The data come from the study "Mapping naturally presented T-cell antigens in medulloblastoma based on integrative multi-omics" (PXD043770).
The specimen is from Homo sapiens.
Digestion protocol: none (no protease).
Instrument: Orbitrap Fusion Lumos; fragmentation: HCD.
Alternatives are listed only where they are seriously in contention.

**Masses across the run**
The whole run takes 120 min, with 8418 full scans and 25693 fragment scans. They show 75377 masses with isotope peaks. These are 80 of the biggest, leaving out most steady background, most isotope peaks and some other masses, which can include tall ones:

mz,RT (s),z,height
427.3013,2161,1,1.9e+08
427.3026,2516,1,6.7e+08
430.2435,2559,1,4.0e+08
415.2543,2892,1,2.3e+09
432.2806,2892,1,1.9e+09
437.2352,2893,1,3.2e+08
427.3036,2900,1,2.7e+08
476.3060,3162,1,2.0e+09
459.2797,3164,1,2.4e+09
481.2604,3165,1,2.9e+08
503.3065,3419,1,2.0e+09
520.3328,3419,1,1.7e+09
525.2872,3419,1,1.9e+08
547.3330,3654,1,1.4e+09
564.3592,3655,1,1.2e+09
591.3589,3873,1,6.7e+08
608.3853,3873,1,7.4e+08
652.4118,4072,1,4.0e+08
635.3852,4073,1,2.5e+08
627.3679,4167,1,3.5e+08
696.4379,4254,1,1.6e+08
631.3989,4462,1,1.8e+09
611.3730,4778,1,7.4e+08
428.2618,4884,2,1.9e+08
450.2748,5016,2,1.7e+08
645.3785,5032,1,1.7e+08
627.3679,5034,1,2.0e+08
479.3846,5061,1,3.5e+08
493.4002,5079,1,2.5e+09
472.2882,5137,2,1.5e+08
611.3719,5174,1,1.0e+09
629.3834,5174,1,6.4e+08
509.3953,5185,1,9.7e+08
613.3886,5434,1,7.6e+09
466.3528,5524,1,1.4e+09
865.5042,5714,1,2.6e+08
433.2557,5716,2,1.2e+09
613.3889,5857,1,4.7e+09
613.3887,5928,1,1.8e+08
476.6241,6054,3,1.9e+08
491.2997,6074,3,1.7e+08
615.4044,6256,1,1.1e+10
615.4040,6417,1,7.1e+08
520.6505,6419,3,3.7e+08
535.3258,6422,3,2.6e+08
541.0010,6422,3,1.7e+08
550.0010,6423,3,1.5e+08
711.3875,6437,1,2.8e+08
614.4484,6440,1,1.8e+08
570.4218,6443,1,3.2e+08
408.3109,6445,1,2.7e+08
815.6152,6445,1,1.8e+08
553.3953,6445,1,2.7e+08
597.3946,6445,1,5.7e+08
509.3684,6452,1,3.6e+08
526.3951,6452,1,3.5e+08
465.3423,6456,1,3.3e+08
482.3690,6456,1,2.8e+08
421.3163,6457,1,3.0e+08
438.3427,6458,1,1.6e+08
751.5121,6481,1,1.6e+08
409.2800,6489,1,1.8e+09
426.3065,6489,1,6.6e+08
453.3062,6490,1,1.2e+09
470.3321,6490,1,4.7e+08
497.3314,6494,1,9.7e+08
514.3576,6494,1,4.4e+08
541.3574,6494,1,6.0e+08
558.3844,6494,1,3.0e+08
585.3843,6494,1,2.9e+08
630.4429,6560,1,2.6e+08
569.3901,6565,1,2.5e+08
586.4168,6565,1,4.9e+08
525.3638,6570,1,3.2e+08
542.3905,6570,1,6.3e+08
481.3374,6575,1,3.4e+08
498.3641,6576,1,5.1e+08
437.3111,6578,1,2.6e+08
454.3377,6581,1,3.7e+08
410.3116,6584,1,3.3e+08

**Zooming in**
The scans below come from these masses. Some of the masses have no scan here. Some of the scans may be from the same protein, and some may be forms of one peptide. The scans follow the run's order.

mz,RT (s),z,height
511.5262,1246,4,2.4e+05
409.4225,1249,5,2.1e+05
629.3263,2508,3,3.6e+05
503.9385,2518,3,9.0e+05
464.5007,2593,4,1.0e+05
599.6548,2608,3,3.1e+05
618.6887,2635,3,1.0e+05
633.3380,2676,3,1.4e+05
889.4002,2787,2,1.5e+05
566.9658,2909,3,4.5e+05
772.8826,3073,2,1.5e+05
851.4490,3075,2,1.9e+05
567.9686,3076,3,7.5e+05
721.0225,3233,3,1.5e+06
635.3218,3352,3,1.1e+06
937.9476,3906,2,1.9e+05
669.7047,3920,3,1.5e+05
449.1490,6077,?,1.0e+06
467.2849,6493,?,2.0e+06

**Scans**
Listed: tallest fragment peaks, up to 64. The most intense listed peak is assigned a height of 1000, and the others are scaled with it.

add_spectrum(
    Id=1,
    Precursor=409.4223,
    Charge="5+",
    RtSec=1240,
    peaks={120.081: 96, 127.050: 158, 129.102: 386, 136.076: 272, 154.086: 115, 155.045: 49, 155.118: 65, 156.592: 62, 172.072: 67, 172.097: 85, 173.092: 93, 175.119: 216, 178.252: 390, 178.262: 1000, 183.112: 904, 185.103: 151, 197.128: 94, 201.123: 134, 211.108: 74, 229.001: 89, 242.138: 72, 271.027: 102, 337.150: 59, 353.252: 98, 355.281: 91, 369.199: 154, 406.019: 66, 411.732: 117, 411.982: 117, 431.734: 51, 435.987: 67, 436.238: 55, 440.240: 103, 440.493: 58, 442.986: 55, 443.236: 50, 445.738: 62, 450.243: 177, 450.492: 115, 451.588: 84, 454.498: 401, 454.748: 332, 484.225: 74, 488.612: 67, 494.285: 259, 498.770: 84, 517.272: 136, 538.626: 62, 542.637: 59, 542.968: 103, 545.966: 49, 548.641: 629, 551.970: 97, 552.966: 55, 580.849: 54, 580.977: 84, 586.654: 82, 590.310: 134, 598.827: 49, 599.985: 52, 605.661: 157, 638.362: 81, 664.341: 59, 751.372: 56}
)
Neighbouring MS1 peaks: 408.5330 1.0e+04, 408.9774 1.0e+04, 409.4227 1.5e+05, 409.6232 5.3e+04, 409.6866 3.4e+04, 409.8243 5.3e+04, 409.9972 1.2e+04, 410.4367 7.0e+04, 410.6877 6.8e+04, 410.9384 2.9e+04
Peak assignments: 175.119 [y1 +R] | 156.592 [y2++ +H] | 369.199 [y3 +G] | 185.103 [y3++] | 484.225 [y4 +D] | 498.770 [y8++] | 598.827 [y10++ +TV] | 451.588 [y11+++ +R] | 494.285 [y12+++ +K] | 548.641 [y13+++ +Y] | 586.654 [y14+++ +N] | 605.661 [y15+++ +G] | 590.310 [y10-NH3++] | 211.108 [b2-H2O] | 201.123 [a2] | 406.019 [precursor-NH3^5] | 136.076 [immonium Y]
Call: EVGNYKRTVKRIDDGHR - 0.99

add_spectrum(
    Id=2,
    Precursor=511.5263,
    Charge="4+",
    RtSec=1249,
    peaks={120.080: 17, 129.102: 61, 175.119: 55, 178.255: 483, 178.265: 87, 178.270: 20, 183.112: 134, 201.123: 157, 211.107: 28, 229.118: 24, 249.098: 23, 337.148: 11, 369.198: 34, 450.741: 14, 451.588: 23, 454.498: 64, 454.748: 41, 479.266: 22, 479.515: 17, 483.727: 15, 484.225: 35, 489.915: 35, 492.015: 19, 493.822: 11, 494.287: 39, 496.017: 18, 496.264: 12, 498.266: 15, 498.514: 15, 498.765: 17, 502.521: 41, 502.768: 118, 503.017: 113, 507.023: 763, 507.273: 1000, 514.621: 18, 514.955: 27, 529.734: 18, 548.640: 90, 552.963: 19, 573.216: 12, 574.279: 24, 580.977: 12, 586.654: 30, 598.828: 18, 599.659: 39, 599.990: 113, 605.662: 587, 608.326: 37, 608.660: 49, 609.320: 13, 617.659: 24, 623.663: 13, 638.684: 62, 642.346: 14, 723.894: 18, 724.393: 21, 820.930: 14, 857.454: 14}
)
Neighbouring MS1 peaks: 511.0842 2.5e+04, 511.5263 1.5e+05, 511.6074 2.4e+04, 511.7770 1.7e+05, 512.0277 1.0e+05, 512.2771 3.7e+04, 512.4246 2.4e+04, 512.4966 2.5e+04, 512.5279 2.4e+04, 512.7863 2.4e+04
Same neutral mass as scan 1, in a different charge state and at about the same time. Recurring here: scan 1's y4, y8++, y10++, y11+++, y12+++, y13+++, y14+++ and y15+++.
Peak assignments: 175.119 [y1 +R] | 369.198 [y3 +GH] | 484.225 [y4 +D] | 498.765 [y8++] | 598.828 [y10++ +TV] | 451.588 [y11+++ +R] | 494.287 [y12+++ +K] | 548.640 [y13+++ +Y] | 586.654 [y14+++ +N] | 605.662 [y15+++ +G] | 454.498 [y15++++] | 638.684 [y16+++ +V] | 479.266 [y16++++] | 229.118 [b2 +EV] | 623.663 [b16+++] | 211.107 [b2-H2O] | 857.454 [b15-H2O++] | 201.123 [a2] | 507.023 [precursor-H2O++++] | 507.273 [precursor-NH3++++] | 454.748 [y15++++ isotope] | 479.515 [y16++++ isotope]
Call: EVGNYKRTVKRIDDGHR - 0.99

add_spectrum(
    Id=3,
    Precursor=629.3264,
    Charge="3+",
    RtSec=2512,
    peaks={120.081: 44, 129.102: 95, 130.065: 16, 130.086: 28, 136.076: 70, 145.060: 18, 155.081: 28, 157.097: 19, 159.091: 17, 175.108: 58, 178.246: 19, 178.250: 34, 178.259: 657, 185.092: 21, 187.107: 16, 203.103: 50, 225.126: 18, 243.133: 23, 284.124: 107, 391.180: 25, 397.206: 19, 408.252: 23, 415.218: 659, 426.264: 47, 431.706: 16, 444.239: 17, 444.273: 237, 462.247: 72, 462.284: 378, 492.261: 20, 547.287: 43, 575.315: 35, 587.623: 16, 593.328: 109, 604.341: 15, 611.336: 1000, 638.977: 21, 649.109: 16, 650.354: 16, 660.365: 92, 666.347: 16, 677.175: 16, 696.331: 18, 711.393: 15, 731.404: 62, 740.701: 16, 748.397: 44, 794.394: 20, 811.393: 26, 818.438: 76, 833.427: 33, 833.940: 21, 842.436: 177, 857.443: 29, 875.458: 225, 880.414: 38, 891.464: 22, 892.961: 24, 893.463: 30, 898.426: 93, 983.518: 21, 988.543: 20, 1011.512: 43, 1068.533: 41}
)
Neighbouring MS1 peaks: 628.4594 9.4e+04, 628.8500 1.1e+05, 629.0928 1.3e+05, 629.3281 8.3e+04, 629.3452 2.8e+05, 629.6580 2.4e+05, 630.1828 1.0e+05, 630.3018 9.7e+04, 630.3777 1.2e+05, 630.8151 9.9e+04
Peak assignments: 660.365 [y6] | 731.404 [y7 +A] | 818.438 [y8 +S] | 875.458 [y9 +G] | 988.543 [y10 +L] | 842.436 [y16++] | 892.961 [y17++ +T] | 203.103 [b2 +TT] | 391.180 [b4 +ST] | 547.287 [b5 +R] | 811.393 [b7 +TY] | 898.426 [b8 +S] | 1011.512 [b9 +L] | 1068.533 [b10 +G] | 748.397 [b14++] | 857.443 [y9-H2O] | 833.427 [y16-H2O++] | 185.092 [b2-H2O] | 880.414 [b8-H2O] | 175.108 [a2] | 983.518 [a9] | 136.076 [immonium Y] | 893.463 [y17++ isotope]
Call: TTSTRTYSLGSALRPSTS - 0.99

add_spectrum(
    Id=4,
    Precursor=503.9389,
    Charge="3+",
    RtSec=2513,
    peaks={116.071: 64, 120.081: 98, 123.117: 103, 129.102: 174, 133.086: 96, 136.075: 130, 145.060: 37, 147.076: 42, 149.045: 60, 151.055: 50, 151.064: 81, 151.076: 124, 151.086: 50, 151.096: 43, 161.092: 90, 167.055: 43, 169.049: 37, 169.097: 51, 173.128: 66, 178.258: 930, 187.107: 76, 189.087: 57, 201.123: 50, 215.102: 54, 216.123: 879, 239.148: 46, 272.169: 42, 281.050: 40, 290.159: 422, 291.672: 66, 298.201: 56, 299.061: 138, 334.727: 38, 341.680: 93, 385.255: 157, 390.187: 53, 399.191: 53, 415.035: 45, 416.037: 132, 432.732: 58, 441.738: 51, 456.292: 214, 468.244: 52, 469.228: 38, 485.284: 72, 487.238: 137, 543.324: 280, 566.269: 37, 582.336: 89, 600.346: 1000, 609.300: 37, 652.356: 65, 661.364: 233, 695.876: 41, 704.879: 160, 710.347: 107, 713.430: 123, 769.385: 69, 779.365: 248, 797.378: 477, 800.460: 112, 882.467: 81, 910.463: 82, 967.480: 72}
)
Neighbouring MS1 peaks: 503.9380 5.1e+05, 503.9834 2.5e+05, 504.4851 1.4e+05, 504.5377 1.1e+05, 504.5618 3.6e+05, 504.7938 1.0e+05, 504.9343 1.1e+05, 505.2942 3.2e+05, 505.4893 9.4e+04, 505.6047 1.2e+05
Peak assignments: 116.071 [y1 +P] | 272.169 [y2 +R] | 385.255 [y3 +L] | 456.292 [y4 +A] | 543.324 [y5 +S] | 600.346 [y6 +G] | 713.430 [y7 +L] | 800.460 [y8 +S] | 661.364 [y12++] | 704.879 [y13++ +S] | 189.087 [b2 +TS] | 710.347 [b6] | 797.378 [b7 +S] | 399.191 [b7++] | 910.463 [b8 +L] | 967.480 [b9 +G] | 582.336 [y6-H2O] | 291.672 [y6-H2O++] | 652.356 [y12-H2O++] | 695.876 [y13-H2O++] | 779.365 [b7-H2O] | 390.187 [b7-H2O++] | 161.092 [a2] | 769.385 [a7] | 882.467 [a8] | 145.060 [int. GS] | 173.128 [int. SL-CO] | 201.123 [int. SL] | 136.075 [immonium Y]
Call: TSTRTYSLGSALRP - 0.99

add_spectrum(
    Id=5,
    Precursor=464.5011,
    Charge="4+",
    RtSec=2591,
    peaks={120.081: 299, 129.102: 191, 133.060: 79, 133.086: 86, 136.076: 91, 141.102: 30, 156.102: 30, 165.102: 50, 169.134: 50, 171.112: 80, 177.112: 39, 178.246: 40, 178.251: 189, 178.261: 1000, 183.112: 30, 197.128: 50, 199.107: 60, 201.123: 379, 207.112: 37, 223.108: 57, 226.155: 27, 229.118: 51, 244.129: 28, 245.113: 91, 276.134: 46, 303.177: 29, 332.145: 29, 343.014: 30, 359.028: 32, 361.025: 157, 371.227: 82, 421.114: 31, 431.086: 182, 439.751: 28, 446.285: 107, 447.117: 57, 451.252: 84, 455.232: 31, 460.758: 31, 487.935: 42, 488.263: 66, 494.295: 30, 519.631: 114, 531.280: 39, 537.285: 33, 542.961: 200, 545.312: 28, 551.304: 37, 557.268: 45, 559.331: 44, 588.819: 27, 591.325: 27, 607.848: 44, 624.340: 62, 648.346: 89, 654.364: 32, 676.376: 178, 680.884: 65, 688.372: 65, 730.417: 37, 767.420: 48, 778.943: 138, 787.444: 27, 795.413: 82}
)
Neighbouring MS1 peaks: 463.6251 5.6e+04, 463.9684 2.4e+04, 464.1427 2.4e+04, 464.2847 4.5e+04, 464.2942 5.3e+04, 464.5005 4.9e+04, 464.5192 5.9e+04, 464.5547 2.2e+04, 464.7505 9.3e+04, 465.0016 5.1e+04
Peak assignments: 303.177 [y2 +QR] | 559.331 [y4 +QK] | 688.372 [y5 +E] | 787.444 [y6 +V] | 551.304 [y9++ +DKA] | 607.848 [y10++ +L] | 676.376 [y11++ +H] | 451.252 [y11+++] | 542.961 [y13+++ +FQ] | 229.118 [b2 +DI] | 201.123 [a2] | 120.081 [immonium F]
Call: DIFQHLDKAVEQKQR - 0.99

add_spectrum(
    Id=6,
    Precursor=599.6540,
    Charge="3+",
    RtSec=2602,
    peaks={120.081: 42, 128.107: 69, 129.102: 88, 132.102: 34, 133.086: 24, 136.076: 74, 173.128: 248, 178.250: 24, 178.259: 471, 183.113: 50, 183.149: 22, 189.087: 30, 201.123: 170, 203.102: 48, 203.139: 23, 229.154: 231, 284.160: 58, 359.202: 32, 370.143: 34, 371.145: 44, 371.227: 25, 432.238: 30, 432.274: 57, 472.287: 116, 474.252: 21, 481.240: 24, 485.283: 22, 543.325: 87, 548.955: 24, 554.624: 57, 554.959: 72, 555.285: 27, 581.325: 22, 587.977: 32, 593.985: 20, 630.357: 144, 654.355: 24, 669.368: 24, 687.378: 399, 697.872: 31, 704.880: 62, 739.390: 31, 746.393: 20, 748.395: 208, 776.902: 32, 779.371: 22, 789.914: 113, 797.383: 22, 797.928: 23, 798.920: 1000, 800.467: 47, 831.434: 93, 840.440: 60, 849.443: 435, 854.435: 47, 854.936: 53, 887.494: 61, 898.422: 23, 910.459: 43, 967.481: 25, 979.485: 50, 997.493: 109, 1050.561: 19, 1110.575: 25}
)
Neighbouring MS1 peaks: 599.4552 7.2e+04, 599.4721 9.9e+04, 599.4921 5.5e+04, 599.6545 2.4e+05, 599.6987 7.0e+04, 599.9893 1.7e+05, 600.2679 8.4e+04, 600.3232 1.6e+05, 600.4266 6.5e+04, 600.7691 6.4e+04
Peak assignments: 203.102 [y2 +PS] | 359.202 [y3 +R] | 472.287 [y4 +L] | 543.325 [y5 +A] | 630.357 [y6 +S] | 687.378 [y7 +G] | 800.467 [y8 +L] | 887.494 [y9 +S] | 1050.561 [y10 +Y] | 654.355 [y12++ +RT] | 704.880 [y13++ +T] | 748.395 [y14++ +S] | 798.920 [y15++ +T] | 849.443 [y16++ +T] | 201.123 [b2 +VT] | 910.459 [b8] | 997.493 [b9 +S] | 1110.575 [b10 +L] | 797.928 [b15++] | 669.368 [y7-H2O] | 739.390 [y14-H2O++] | 789.914 [y15-H2O++] | 840.440 [y16-H2O++] | 183.113 [b2-H2O] | 284.160 [b3-H2O] | 979.485 [b9-H2O] | 173.128 [a2] | 189.087 [int. TS] | 136.076 [immonium Y]
Call: VTTSTRTYSLGSALRPS - 0.99

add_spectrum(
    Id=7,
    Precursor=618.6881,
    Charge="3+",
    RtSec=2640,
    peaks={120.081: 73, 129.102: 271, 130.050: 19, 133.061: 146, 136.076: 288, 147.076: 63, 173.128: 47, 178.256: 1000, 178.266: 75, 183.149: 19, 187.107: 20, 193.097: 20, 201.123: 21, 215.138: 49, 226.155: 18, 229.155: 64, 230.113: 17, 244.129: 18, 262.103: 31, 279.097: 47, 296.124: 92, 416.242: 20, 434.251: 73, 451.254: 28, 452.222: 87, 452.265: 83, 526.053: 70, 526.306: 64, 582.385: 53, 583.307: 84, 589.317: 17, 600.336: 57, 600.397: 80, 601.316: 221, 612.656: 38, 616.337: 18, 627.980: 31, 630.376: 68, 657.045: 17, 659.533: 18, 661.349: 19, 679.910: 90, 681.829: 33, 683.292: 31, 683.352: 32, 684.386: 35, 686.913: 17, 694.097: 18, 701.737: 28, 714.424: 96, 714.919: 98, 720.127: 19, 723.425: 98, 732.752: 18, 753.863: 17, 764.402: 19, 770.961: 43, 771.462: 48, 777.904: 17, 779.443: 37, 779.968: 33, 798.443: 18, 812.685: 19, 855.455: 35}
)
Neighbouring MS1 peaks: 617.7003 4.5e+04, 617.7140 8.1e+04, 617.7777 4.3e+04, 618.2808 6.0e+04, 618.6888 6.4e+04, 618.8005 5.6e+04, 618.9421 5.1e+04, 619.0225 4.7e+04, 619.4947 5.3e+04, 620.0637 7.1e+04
Peak assignments: 133.061 [y1 +N] | 296.124 [y2 +Y] | 855.455 [y7] | 201.123 [b2 +TV] | 630.376 [b12++] | 679.910 [b13++ +V] | 723.425 [b14++ +S] | 779.968 [b15++ +I] | 279.097 [y2-NH3] | 714.424 [b14-H2O++] | 714.919 [b14-NH3++] | 770.961 [b15-H2O++] | 771.462 [b15-NH3++] | 173.128 [a2] | 120.081 [immonium F] | 136.076 [immonium Y]
Call: TVKAKKGSQAFLVSIYN - 0.90

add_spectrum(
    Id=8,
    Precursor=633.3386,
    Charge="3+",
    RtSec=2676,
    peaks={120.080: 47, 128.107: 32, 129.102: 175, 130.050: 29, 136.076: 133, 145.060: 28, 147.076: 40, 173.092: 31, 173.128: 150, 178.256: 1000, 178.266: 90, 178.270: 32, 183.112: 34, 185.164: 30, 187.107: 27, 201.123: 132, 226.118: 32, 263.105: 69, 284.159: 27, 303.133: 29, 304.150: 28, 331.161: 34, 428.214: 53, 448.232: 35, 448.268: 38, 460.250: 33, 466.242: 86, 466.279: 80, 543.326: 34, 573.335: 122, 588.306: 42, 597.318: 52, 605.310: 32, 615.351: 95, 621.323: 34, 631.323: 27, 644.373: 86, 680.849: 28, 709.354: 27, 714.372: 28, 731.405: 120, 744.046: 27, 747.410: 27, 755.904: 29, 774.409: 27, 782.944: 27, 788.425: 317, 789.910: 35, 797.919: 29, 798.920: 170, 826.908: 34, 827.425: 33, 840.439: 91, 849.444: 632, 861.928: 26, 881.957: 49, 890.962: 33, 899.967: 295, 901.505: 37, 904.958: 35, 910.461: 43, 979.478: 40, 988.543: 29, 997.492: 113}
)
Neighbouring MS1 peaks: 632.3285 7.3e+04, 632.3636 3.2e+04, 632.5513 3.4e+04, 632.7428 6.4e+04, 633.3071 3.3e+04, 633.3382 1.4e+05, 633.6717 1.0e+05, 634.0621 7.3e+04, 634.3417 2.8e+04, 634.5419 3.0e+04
Compared with scan 6, this peptide measures about 101.05 Da heavier. Recurring here: that scan's b2, b8 and b9. Shifted by that mass: scan 6's y2 to 304.150 (y3 here), y3 to 460.250 (y4 here), y4 to 573.335 (y5 here), y5 to 644.373 (y6 here), y6 to 731.405 (y7 here).
Peak assignments: 304.150 [y3 +PST] | 460.250 [y4 +R] | 573.335 [y5 +L] | 644.373 [y6 +A] | 731.405 [y7 +S] | 788.425 [y8 +G] | 901.505 [y9 +L] | 988.543 [y10 +S] | 798.920 [y15++] | 849.444 [y16++ +T] | 899.967 [y17++ +T] | 201.123 [b2 +VT] | 910.461 [b8] | 997.492 [b9 +S] | 714.372 [y7-NH3] | 789.910 [y15-H2O++] | 840.439 [y16-H2O++] | 890.962 [y17-H2O++] | 183.112 [b2-H2O] | 284.159 [b3-H2O] | 979.478 [b9-H2O] | 173.128 [a2] | 145.060 [int. GS] | 136.076 [immonium Y]
Call: VTTSTRTYSLGSALRPST - 0.99

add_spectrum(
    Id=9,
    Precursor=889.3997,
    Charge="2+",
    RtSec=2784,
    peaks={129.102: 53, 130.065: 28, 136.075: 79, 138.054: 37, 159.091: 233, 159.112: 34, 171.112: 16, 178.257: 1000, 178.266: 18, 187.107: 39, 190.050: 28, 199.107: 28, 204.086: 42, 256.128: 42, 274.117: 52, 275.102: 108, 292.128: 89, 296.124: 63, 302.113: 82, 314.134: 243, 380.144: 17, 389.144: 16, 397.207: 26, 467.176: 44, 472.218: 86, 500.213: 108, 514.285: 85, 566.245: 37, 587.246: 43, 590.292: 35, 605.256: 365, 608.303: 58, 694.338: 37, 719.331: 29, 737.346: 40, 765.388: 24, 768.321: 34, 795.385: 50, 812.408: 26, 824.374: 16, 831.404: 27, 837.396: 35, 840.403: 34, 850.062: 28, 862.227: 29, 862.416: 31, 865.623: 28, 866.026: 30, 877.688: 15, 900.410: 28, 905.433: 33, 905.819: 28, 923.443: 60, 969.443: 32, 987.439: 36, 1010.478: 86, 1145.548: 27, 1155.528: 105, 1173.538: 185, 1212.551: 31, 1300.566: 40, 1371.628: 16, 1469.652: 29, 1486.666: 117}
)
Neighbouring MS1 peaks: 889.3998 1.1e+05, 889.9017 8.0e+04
Peak assignments: 292.128 [y2 +WS] | 605.256 [y5 +PTD] | 768.321 [y6 +Y] | 1212.551 [y10] | 187.107 [b2 +VS] | 566.245 [b5 +SYE] | 694.338 [b6 +K] | 795.385 [b7 +T] | 923.443 [b8 +Q] | 1010.478 [b9 +S] | 1173.538 [b10 +Y] | 1371.628 [b12 +PT] | 1486.666 [b13 +D] | 274.117 [y2-H2O] | 389.144 [y3-H2O] | 587.246 [y5-H2O] | 256.128 [b3-H2O] | 905.433 [b8-H2O] | 1155.528 [b10-H2O] | 159.112 [a2] | 1145.548 [a10] | 296.124 [int. PTD-H2O] | 314.134 [int. PTD] | 380.144 [int. SYE] | 467.176 [int. SSYE] | 500.213 [int. PTDW] | 136.075 [immonium Y] | 159.091 [immonium W]
Call: VSSYEKTQSYPTDWS - 0.99

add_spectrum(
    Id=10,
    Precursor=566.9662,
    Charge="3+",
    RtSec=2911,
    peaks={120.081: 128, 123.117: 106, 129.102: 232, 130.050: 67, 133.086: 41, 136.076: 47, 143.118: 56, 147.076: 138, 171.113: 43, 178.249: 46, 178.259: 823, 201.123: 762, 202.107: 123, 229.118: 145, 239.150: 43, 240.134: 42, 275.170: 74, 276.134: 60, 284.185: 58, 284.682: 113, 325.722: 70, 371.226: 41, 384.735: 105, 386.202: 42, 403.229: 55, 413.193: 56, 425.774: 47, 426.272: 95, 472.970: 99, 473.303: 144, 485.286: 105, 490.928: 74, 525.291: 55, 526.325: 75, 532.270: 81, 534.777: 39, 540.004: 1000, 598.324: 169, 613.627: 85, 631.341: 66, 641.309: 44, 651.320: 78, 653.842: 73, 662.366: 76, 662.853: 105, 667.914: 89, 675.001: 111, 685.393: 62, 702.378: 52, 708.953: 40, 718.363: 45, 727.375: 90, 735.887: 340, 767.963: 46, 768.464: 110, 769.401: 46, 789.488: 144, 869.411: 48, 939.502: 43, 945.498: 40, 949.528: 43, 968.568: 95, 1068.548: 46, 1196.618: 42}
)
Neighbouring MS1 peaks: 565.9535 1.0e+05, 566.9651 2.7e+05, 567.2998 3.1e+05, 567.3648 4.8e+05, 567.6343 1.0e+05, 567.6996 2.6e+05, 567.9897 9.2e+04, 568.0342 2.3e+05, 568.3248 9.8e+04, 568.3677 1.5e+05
Against scan 5, the neutral mass is about 156.10 Da lighter. Recurring here: that scan's b2. Moved by the same mass, divided by the ion's charge: scan 5's y2 to 147.076 (y1 here), y4 to 403.229 (y3 here), y5 to 532.270 (y4 here), y6 to 631.341 (y5 here), y11++ to 598.324 (y10++ here).
Peak assignments: 147.076 [y1 +Q] | 275.170 [y2 +K] | 403.229 [y3 +Q] | 532.270 [y4 +E] | 631.341 [y5 +V] | 702.378 [y6 +A] | 945.498 [y8 +DK] | 598.324 [y10++ +HL] | 735.887 [y12++ +FQ] | 490.928 [y12+++] | 229.118 [b2 +DI] | 641.309 [b5 +FQH] | 869.411 [b7 +LD] | 1068.548 [b9 +KA] | 534.777 [b9++] | 130.050 [y1-NH3] | 386.202 [y3-NH3] | 653.842 [y11-NH3++] | 727.375 [y12-NH3++] | 201.123 [a2] | 413.193 [int. FQH] | 120.081 [immonium F]
Call: DIFQHLDKAVEQKQ - 0.99

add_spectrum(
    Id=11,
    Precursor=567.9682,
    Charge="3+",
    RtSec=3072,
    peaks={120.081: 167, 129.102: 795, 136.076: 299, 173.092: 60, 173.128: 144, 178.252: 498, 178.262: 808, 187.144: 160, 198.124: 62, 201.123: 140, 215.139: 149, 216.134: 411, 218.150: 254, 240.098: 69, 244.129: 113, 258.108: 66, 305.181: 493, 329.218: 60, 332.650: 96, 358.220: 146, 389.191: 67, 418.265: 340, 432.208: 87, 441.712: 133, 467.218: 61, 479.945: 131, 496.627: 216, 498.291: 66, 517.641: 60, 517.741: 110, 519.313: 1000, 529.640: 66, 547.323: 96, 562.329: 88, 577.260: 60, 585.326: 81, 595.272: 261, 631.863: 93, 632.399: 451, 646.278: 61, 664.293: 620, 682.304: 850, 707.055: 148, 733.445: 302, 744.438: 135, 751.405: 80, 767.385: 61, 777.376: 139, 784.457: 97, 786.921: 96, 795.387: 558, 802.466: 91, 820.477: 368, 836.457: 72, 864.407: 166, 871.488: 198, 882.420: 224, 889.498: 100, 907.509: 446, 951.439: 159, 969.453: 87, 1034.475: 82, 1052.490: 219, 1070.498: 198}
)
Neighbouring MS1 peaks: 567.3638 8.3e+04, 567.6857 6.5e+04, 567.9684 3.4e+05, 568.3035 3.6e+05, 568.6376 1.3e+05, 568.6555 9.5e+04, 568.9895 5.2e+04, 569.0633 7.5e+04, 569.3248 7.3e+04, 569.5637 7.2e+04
Peak assignments: 218.150 [y2 +KA] | 305.181 [y3 +S] | 418.265 [y4 +L] | 519.313 [y5 +T] | 632.399 [y6 +L] | 733.445 [y7 +T] | 820.477 [y8 +S] | 907.509 [y9 +S] | 244.129 [b2 +KD] | 432.208 [b4 +ST] | 595.272 [b5 +Y] | 682.304 [b6 +S] | 795.387 [b7 +L] | 882.420 [b8 +S] | 441.712 [b8++] | 969.453 [b9 +S] | 1070.498 [b10 +T] | 201.123 [y2-NH3] | 358.220 [y7-H2O++] | 802.466 [y8-H2O] | 889.498 [y9-H2O] | 577.260 [b5-H2O] | 664.293 [b6-H2O] | 332.650 [b6-H2O++] | 777.376 [b7-H2O] | 389.191 [b7-H2O++] | 864.407 [b8-H2O] | 951.439 [b9-H2O] | 1052.490 [b10-H2O] | 216.134 [a2] | 187.144 [int. TL-CO] | 215.139 [int. TL] | 329.218 [int. LSK] | 136.076 [immonium Y]
Call: KDSTYSLSSTLTLSKA - 0.99

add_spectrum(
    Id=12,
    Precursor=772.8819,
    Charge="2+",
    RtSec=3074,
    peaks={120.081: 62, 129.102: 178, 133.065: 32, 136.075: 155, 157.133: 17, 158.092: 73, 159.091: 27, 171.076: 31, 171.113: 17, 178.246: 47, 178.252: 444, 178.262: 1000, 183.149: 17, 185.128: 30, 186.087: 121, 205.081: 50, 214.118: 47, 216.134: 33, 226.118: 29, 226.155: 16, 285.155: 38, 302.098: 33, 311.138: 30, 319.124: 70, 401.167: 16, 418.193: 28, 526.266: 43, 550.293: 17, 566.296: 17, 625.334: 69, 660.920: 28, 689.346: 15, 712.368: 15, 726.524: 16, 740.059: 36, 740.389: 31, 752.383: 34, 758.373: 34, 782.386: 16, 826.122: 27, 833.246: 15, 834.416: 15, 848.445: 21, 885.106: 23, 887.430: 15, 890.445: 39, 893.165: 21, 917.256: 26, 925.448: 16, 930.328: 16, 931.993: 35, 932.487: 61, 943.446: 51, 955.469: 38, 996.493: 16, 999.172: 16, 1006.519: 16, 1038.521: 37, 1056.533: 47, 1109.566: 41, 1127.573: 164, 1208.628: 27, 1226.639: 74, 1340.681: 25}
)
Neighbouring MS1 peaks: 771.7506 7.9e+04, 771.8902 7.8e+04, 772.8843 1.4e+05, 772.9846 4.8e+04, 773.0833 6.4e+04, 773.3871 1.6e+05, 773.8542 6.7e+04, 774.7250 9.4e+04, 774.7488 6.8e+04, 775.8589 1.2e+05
Peak assignments: 205.081 [y2 +AD] | 319.124 [y3 +N] | 418.193 [y4 +V] | 689.346 [y7 +SIA] | 216.134 [b2 +SK] | 526.266 [b4 +YF] | 625.334 [b5 +V] | 712.368 [b6 +S] | 943.446 [b9 +SGS] | 1056.533 [b10 +I] | 1127.573 [b11 +A] | 1226.639 [b12 +V] | 1340.681 [b13 +N] | 302.098 [y3-NH3] | 401.167 [y4-NH3] | 925.448 [b9-H2O] | 1038.521 [b10-H2O] | 1109.566 [b11-H2O] | 1208.628 [b12-H2O] | 285.155 [int. AVN] | 120.081 [immonium F] | 136.075 [immonium Y]
Call: SKYFVSSGSIAVNAD - 0.99

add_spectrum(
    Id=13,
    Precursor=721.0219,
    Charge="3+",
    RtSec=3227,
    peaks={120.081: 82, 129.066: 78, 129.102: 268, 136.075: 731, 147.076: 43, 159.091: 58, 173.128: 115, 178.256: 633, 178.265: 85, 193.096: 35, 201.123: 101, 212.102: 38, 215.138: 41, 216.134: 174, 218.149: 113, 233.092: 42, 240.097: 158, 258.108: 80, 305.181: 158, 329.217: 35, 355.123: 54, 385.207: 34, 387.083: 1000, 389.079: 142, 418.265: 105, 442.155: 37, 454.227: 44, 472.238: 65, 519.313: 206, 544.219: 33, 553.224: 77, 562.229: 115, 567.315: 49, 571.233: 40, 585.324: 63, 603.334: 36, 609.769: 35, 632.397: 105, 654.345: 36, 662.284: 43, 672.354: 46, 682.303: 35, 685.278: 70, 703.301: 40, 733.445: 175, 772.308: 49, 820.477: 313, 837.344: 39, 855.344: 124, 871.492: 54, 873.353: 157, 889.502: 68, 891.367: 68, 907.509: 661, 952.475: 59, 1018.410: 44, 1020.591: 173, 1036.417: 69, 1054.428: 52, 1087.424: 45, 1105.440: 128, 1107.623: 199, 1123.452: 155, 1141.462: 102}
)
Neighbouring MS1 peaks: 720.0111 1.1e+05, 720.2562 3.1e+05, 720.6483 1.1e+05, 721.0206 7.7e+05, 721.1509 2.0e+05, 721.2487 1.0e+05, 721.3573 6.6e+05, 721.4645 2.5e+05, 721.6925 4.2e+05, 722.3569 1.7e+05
Compared with scan 11, this peptide measures about 459.16 Da heavier. The peaks in common include that scan's y2, y3, y4, y5, y6, y7, y8 and y9. Shifted by that mass: scan 11's b4 to 891.367 (b8 here), b5 to 1054.428 (b9 here), b6 to 1141.462 (b10 here).
Peak assignments: 218.149 [y2 +KA] | 305.181 [y3 +S] | 418.265 [y4 +L] | 519.313 [y5 +T] | 632.397 [y6 +L] | 733.445 [y7 +T] | 820.477 [y8 +S] | 907.509 [y9 +S] | 1020.591 [y10 +L] | 1107.623 [y11 +S] | 952.475 [y18++] | 258.108 [b2 +EQ] | 891.367 [b8] | 1054.428 [b9 +Y] | 1141.462 [b10 +S] | 571.233 [b10++] | 201.123 [y2-NH3] | 889.502 [y9-H2O] | 240.097 [b2-H2O] | 355.123 [b3-H2O] | 442.155 [b4-H2O] | 685.278 [b6-H2O] | 772.308 [b7-H2O] | 873.353 [b8-H2O] | 1036.417 [b9-H2O] | 1123.452 [b10-H2O] | 562.229 [b10-H2O++] | 662.284 [b12-H2O++] | 215.138 [int. TL] | 216.134 [int. SK] | 329.217 [int. LSK] | 136.075 [immonium Y]
Call: EQDSKDSTYSLSSTLTLSKA - 0.99

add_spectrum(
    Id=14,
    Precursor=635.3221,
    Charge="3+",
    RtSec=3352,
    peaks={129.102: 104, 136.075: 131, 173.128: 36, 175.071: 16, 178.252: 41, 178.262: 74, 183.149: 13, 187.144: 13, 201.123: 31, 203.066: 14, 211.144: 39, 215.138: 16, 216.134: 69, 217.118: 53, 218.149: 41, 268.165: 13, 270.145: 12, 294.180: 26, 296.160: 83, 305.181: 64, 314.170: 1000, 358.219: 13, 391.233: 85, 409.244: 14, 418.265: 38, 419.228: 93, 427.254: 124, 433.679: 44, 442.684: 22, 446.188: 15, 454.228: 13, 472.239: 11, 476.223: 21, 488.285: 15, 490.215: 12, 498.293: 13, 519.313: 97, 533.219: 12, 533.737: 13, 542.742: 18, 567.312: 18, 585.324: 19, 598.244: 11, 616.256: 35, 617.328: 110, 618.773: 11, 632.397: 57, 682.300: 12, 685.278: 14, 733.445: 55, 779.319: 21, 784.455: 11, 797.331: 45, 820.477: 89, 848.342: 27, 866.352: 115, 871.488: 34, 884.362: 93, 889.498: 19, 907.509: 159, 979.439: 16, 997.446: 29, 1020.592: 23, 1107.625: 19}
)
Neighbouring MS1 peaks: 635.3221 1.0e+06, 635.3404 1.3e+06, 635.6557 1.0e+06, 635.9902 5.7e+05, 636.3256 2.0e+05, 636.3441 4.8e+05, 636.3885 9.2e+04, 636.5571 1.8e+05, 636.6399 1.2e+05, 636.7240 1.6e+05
Against scan 11, this peptide measures about 202.06 Da heavier. Recurring here: that scan's y2, y3, y4, y5, y6, y7, y8 and y9. Shifted by that mass, divided by the ion's charge: scan 11's b2 to 446.188 (b4 here), b5 to 797.331 (b7 here), b6 to 884.362 (b8 here), b7 to 997.446 (b9 here), b8++ to 542.742 (b10++ here).
Peak assignments: 218.149 [y2 +KA] | 305.181 [y3 +S] | 418.265 [y4 +L] | 519.313 [y5 +T] | 632.397 [y6 +L] | 733.445 [y7 +T] | 820.477 [y8 +S] | 907.509 [y9 +S] | 1020.592 [y10 +L] | 1107.625 [y11 +S] | 203.066 [b2 +DS] | 446.188 [b4 +KD] | 533.219 [b5 +S] | 797.331 [b7 +TY] | 884.362 [b8 +S] | 442.684 [b8++] | 997.446 [b9 +L] | 542.742 [b10++ +S] | 201.123 [y2-NH3] | 358.219 [y7-H2O++] | 889.498 [y9-H2O] | 616.256 [b6-H2O] | 779.319 [b7-H2O] | 866.352 [b8-H2O] | 433.679 [b8-H2O++] | 979.439 [b9-H2O] | 533.737 [b10-H2O++] | 175.071 [a2] | 136.075 [immonium Y]
Call: DSKDSTYSLSSTLTLSKA - 0.99

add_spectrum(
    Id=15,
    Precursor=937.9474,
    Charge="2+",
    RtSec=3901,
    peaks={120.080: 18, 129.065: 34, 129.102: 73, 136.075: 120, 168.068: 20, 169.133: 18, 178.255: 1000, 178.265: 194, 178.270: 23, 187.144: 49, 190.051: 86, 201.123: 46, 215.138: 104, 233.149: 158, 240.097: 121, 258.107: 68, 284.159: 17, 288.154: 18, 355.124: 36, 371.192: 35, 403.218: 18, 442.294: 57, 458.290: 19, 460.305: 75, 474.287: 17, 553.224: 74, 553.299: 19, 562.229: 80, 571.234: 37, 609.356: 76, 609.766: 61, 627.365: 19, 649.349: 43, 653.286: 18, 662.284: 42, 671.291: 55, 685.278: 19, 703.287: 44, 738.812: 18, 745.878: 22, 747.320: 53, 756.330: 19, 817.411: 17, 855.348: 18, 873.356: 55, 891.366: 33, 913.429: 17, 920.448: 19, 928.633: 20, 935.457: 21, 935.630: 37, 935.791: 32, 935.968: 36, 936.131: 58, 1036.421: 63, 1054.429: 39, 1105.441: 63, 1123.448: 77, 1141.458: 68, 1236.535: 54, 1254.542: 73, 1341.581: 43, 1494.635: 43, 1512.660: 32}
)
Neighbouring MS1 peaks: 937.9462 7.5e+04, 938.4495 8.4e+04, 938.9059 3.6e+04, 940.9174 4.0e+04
Compared with scan 13, this peptide measures about 286.16 Da lighter. The peaks in common include that scan's b2, b8, b9, b10 and b10++. Moved by the same mass: scan 13's y5 to 233.149 (y2 here).
Peak assignments: 233.149 [y2 +TL] | 258.107 [b2 +EQ] | 703.287 [b6] | 891.366 [b8 +ST] | 1054.429 [b9 +Y] | 1141.458 [b10 +S] | 571.234 [b10++] | 1254.542 [b11 +L] | 1341.581 [b12 +S] | 671.291 [b12++] | 215.138 [y2-H2O] | 240.097 [b2-H2O] | 355.124 [b3-H2O] | 685.278 [b6-H2O] | 873.356 [b8-H2O] | 1036.421 [b9-H2O] | 1123.448 [b10-H2O] | 562.229 [b10-H2O++] | 1236.535 [b11-H2O] | 662.284 [b12-H2O++] | 756.330 [b14-H2O++] | 288.154 [int. SLS] | 403.218 [int. STLT] | 136.075 [immonium Y]
Call: EQDSKDSTYSLSSTLTL - 0.99

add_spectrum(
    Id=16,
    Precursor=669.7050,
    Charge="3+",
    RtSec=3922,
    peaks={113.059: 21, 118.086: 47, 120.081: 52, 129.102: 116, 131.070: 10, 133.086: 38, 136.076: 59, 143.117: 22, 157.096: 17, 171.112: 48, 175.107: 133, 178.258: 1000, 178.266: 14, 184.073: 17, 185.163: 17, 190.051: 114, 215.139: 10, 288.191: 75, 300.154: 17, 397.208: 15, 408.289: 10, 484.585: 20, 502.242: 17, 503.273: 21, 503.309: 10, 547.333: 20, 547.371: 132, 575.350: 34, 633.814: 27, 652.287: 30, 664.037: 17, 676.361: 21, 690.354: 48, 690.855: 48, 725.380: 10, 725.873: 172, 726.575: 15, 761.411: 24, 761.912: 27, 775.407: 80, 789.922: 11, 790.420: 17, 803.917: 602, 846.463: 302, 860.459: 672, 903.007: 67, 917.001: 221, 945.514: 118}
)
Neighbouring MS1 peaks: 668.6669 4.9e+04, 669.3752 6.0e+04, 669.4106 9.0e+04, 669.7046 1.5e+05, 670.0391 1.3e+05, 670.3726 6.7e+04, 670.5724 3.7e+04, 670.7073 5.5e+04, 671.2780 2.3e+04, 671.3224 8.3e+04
Peak assignments: 118.086 [y1 +V] | 175.107 [y2 +G] | 288.191 [y3 +L] | 633.814 [b12++] | 690.354 [b13++ +I] | 725.873 [b14++ +A] | 775.407 [b15++ +V] | 803.917 [b16++ +G] | 860.459 [b17++ +I] | 917.001 [b18++ +L] | 945.514 [b19++ +G] | 157.096 [y2-H2O] | 143.117 [int. AV-CO] | 171.112 [int. AV] | 120.081 [immonium F] | 690.855 [b13++ isotope]
Call: ATTGRSSRQSSFIAVGILGV - 0.90

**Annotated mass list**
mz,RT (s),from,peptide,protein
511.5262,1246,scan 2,EVGNYKRTVKRIDDGHR,PACSIN2 (or a close relative)
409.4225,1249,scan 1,EVGNYKRTVKRIDDGHR,PACSIN2 (or a close relative)
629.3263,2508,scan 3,TTSTRTYSLGSALRPSTS,VIM
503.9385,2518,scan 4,TSTRTYSLGSALRP,VIM
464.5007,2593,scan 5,DIFQHLDKAVEQKQR,MINPP1
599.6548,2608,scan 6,VTTSTRTYSLGSALRPS,VIM
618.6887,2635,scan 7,TVKAKKGSQAFLVSIYN,COL5A1
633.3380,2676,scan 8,VTTSTRTYSLGSALRPST,VIM
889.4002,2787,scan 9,VSSYEKTQSYPTDWS,PACSIN2
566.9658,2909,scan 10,DIFQHLDKAVEQKQ,MINPP1
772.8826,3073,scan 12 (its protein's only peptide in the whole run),SKYFVSSGSIAVNAD,ATP5F1D (rests on one peptide)
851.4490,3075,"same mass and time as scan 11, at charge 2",KDSTYSLSSTLTLSKA,IGKC (or a close relative)
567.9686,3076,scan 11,KDSTYSLSSTLTLSKA,IGKC (or a close relative)
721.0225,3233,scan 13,EQDSKDSTYSLSSTLTLSKA,IGKC (or a close relative)
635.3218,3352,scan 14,DSKDSTYSLSSTLTLSKA,IGKC (or a close relative)
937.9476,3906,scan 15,EQDSKDSTYSLSSTLTL,IGKC (or a close relative)
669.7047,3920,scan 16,ATTGRSSRQSSFIAVGILGV,CD163
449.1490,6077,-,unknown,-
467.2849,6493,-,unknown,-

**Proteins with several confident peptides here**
- Scans 1, 2 and 9: 2 peptides of Protein kinase C and casein kinase substrate in neurons protein 2 (PACSIN2, Q9UNF0). These scans cover residues 20-36 and 385-399 of its 486 residues. 1 of the peptides could also come from a close relative.
- Scans 3, 4, 6 and 8: 4 peptides of Vimentin (VIM, P08670). These scans cover residues 31-49 of its 466 residues.
- Scans 5 and 10: 2 peptides of Multiple inositol polyphosphate phosphatase 1 (MINPP1, Q9UNW1). These scans cover residues 342-356 of its 487 residues.
- Scans 11, 13, 14 and 15: 4 peptides of Immunoglobulin kappa constant (IGKC, P01834). These scans cover residues 58-77 of its 107 residues. Each could also come from a close relative.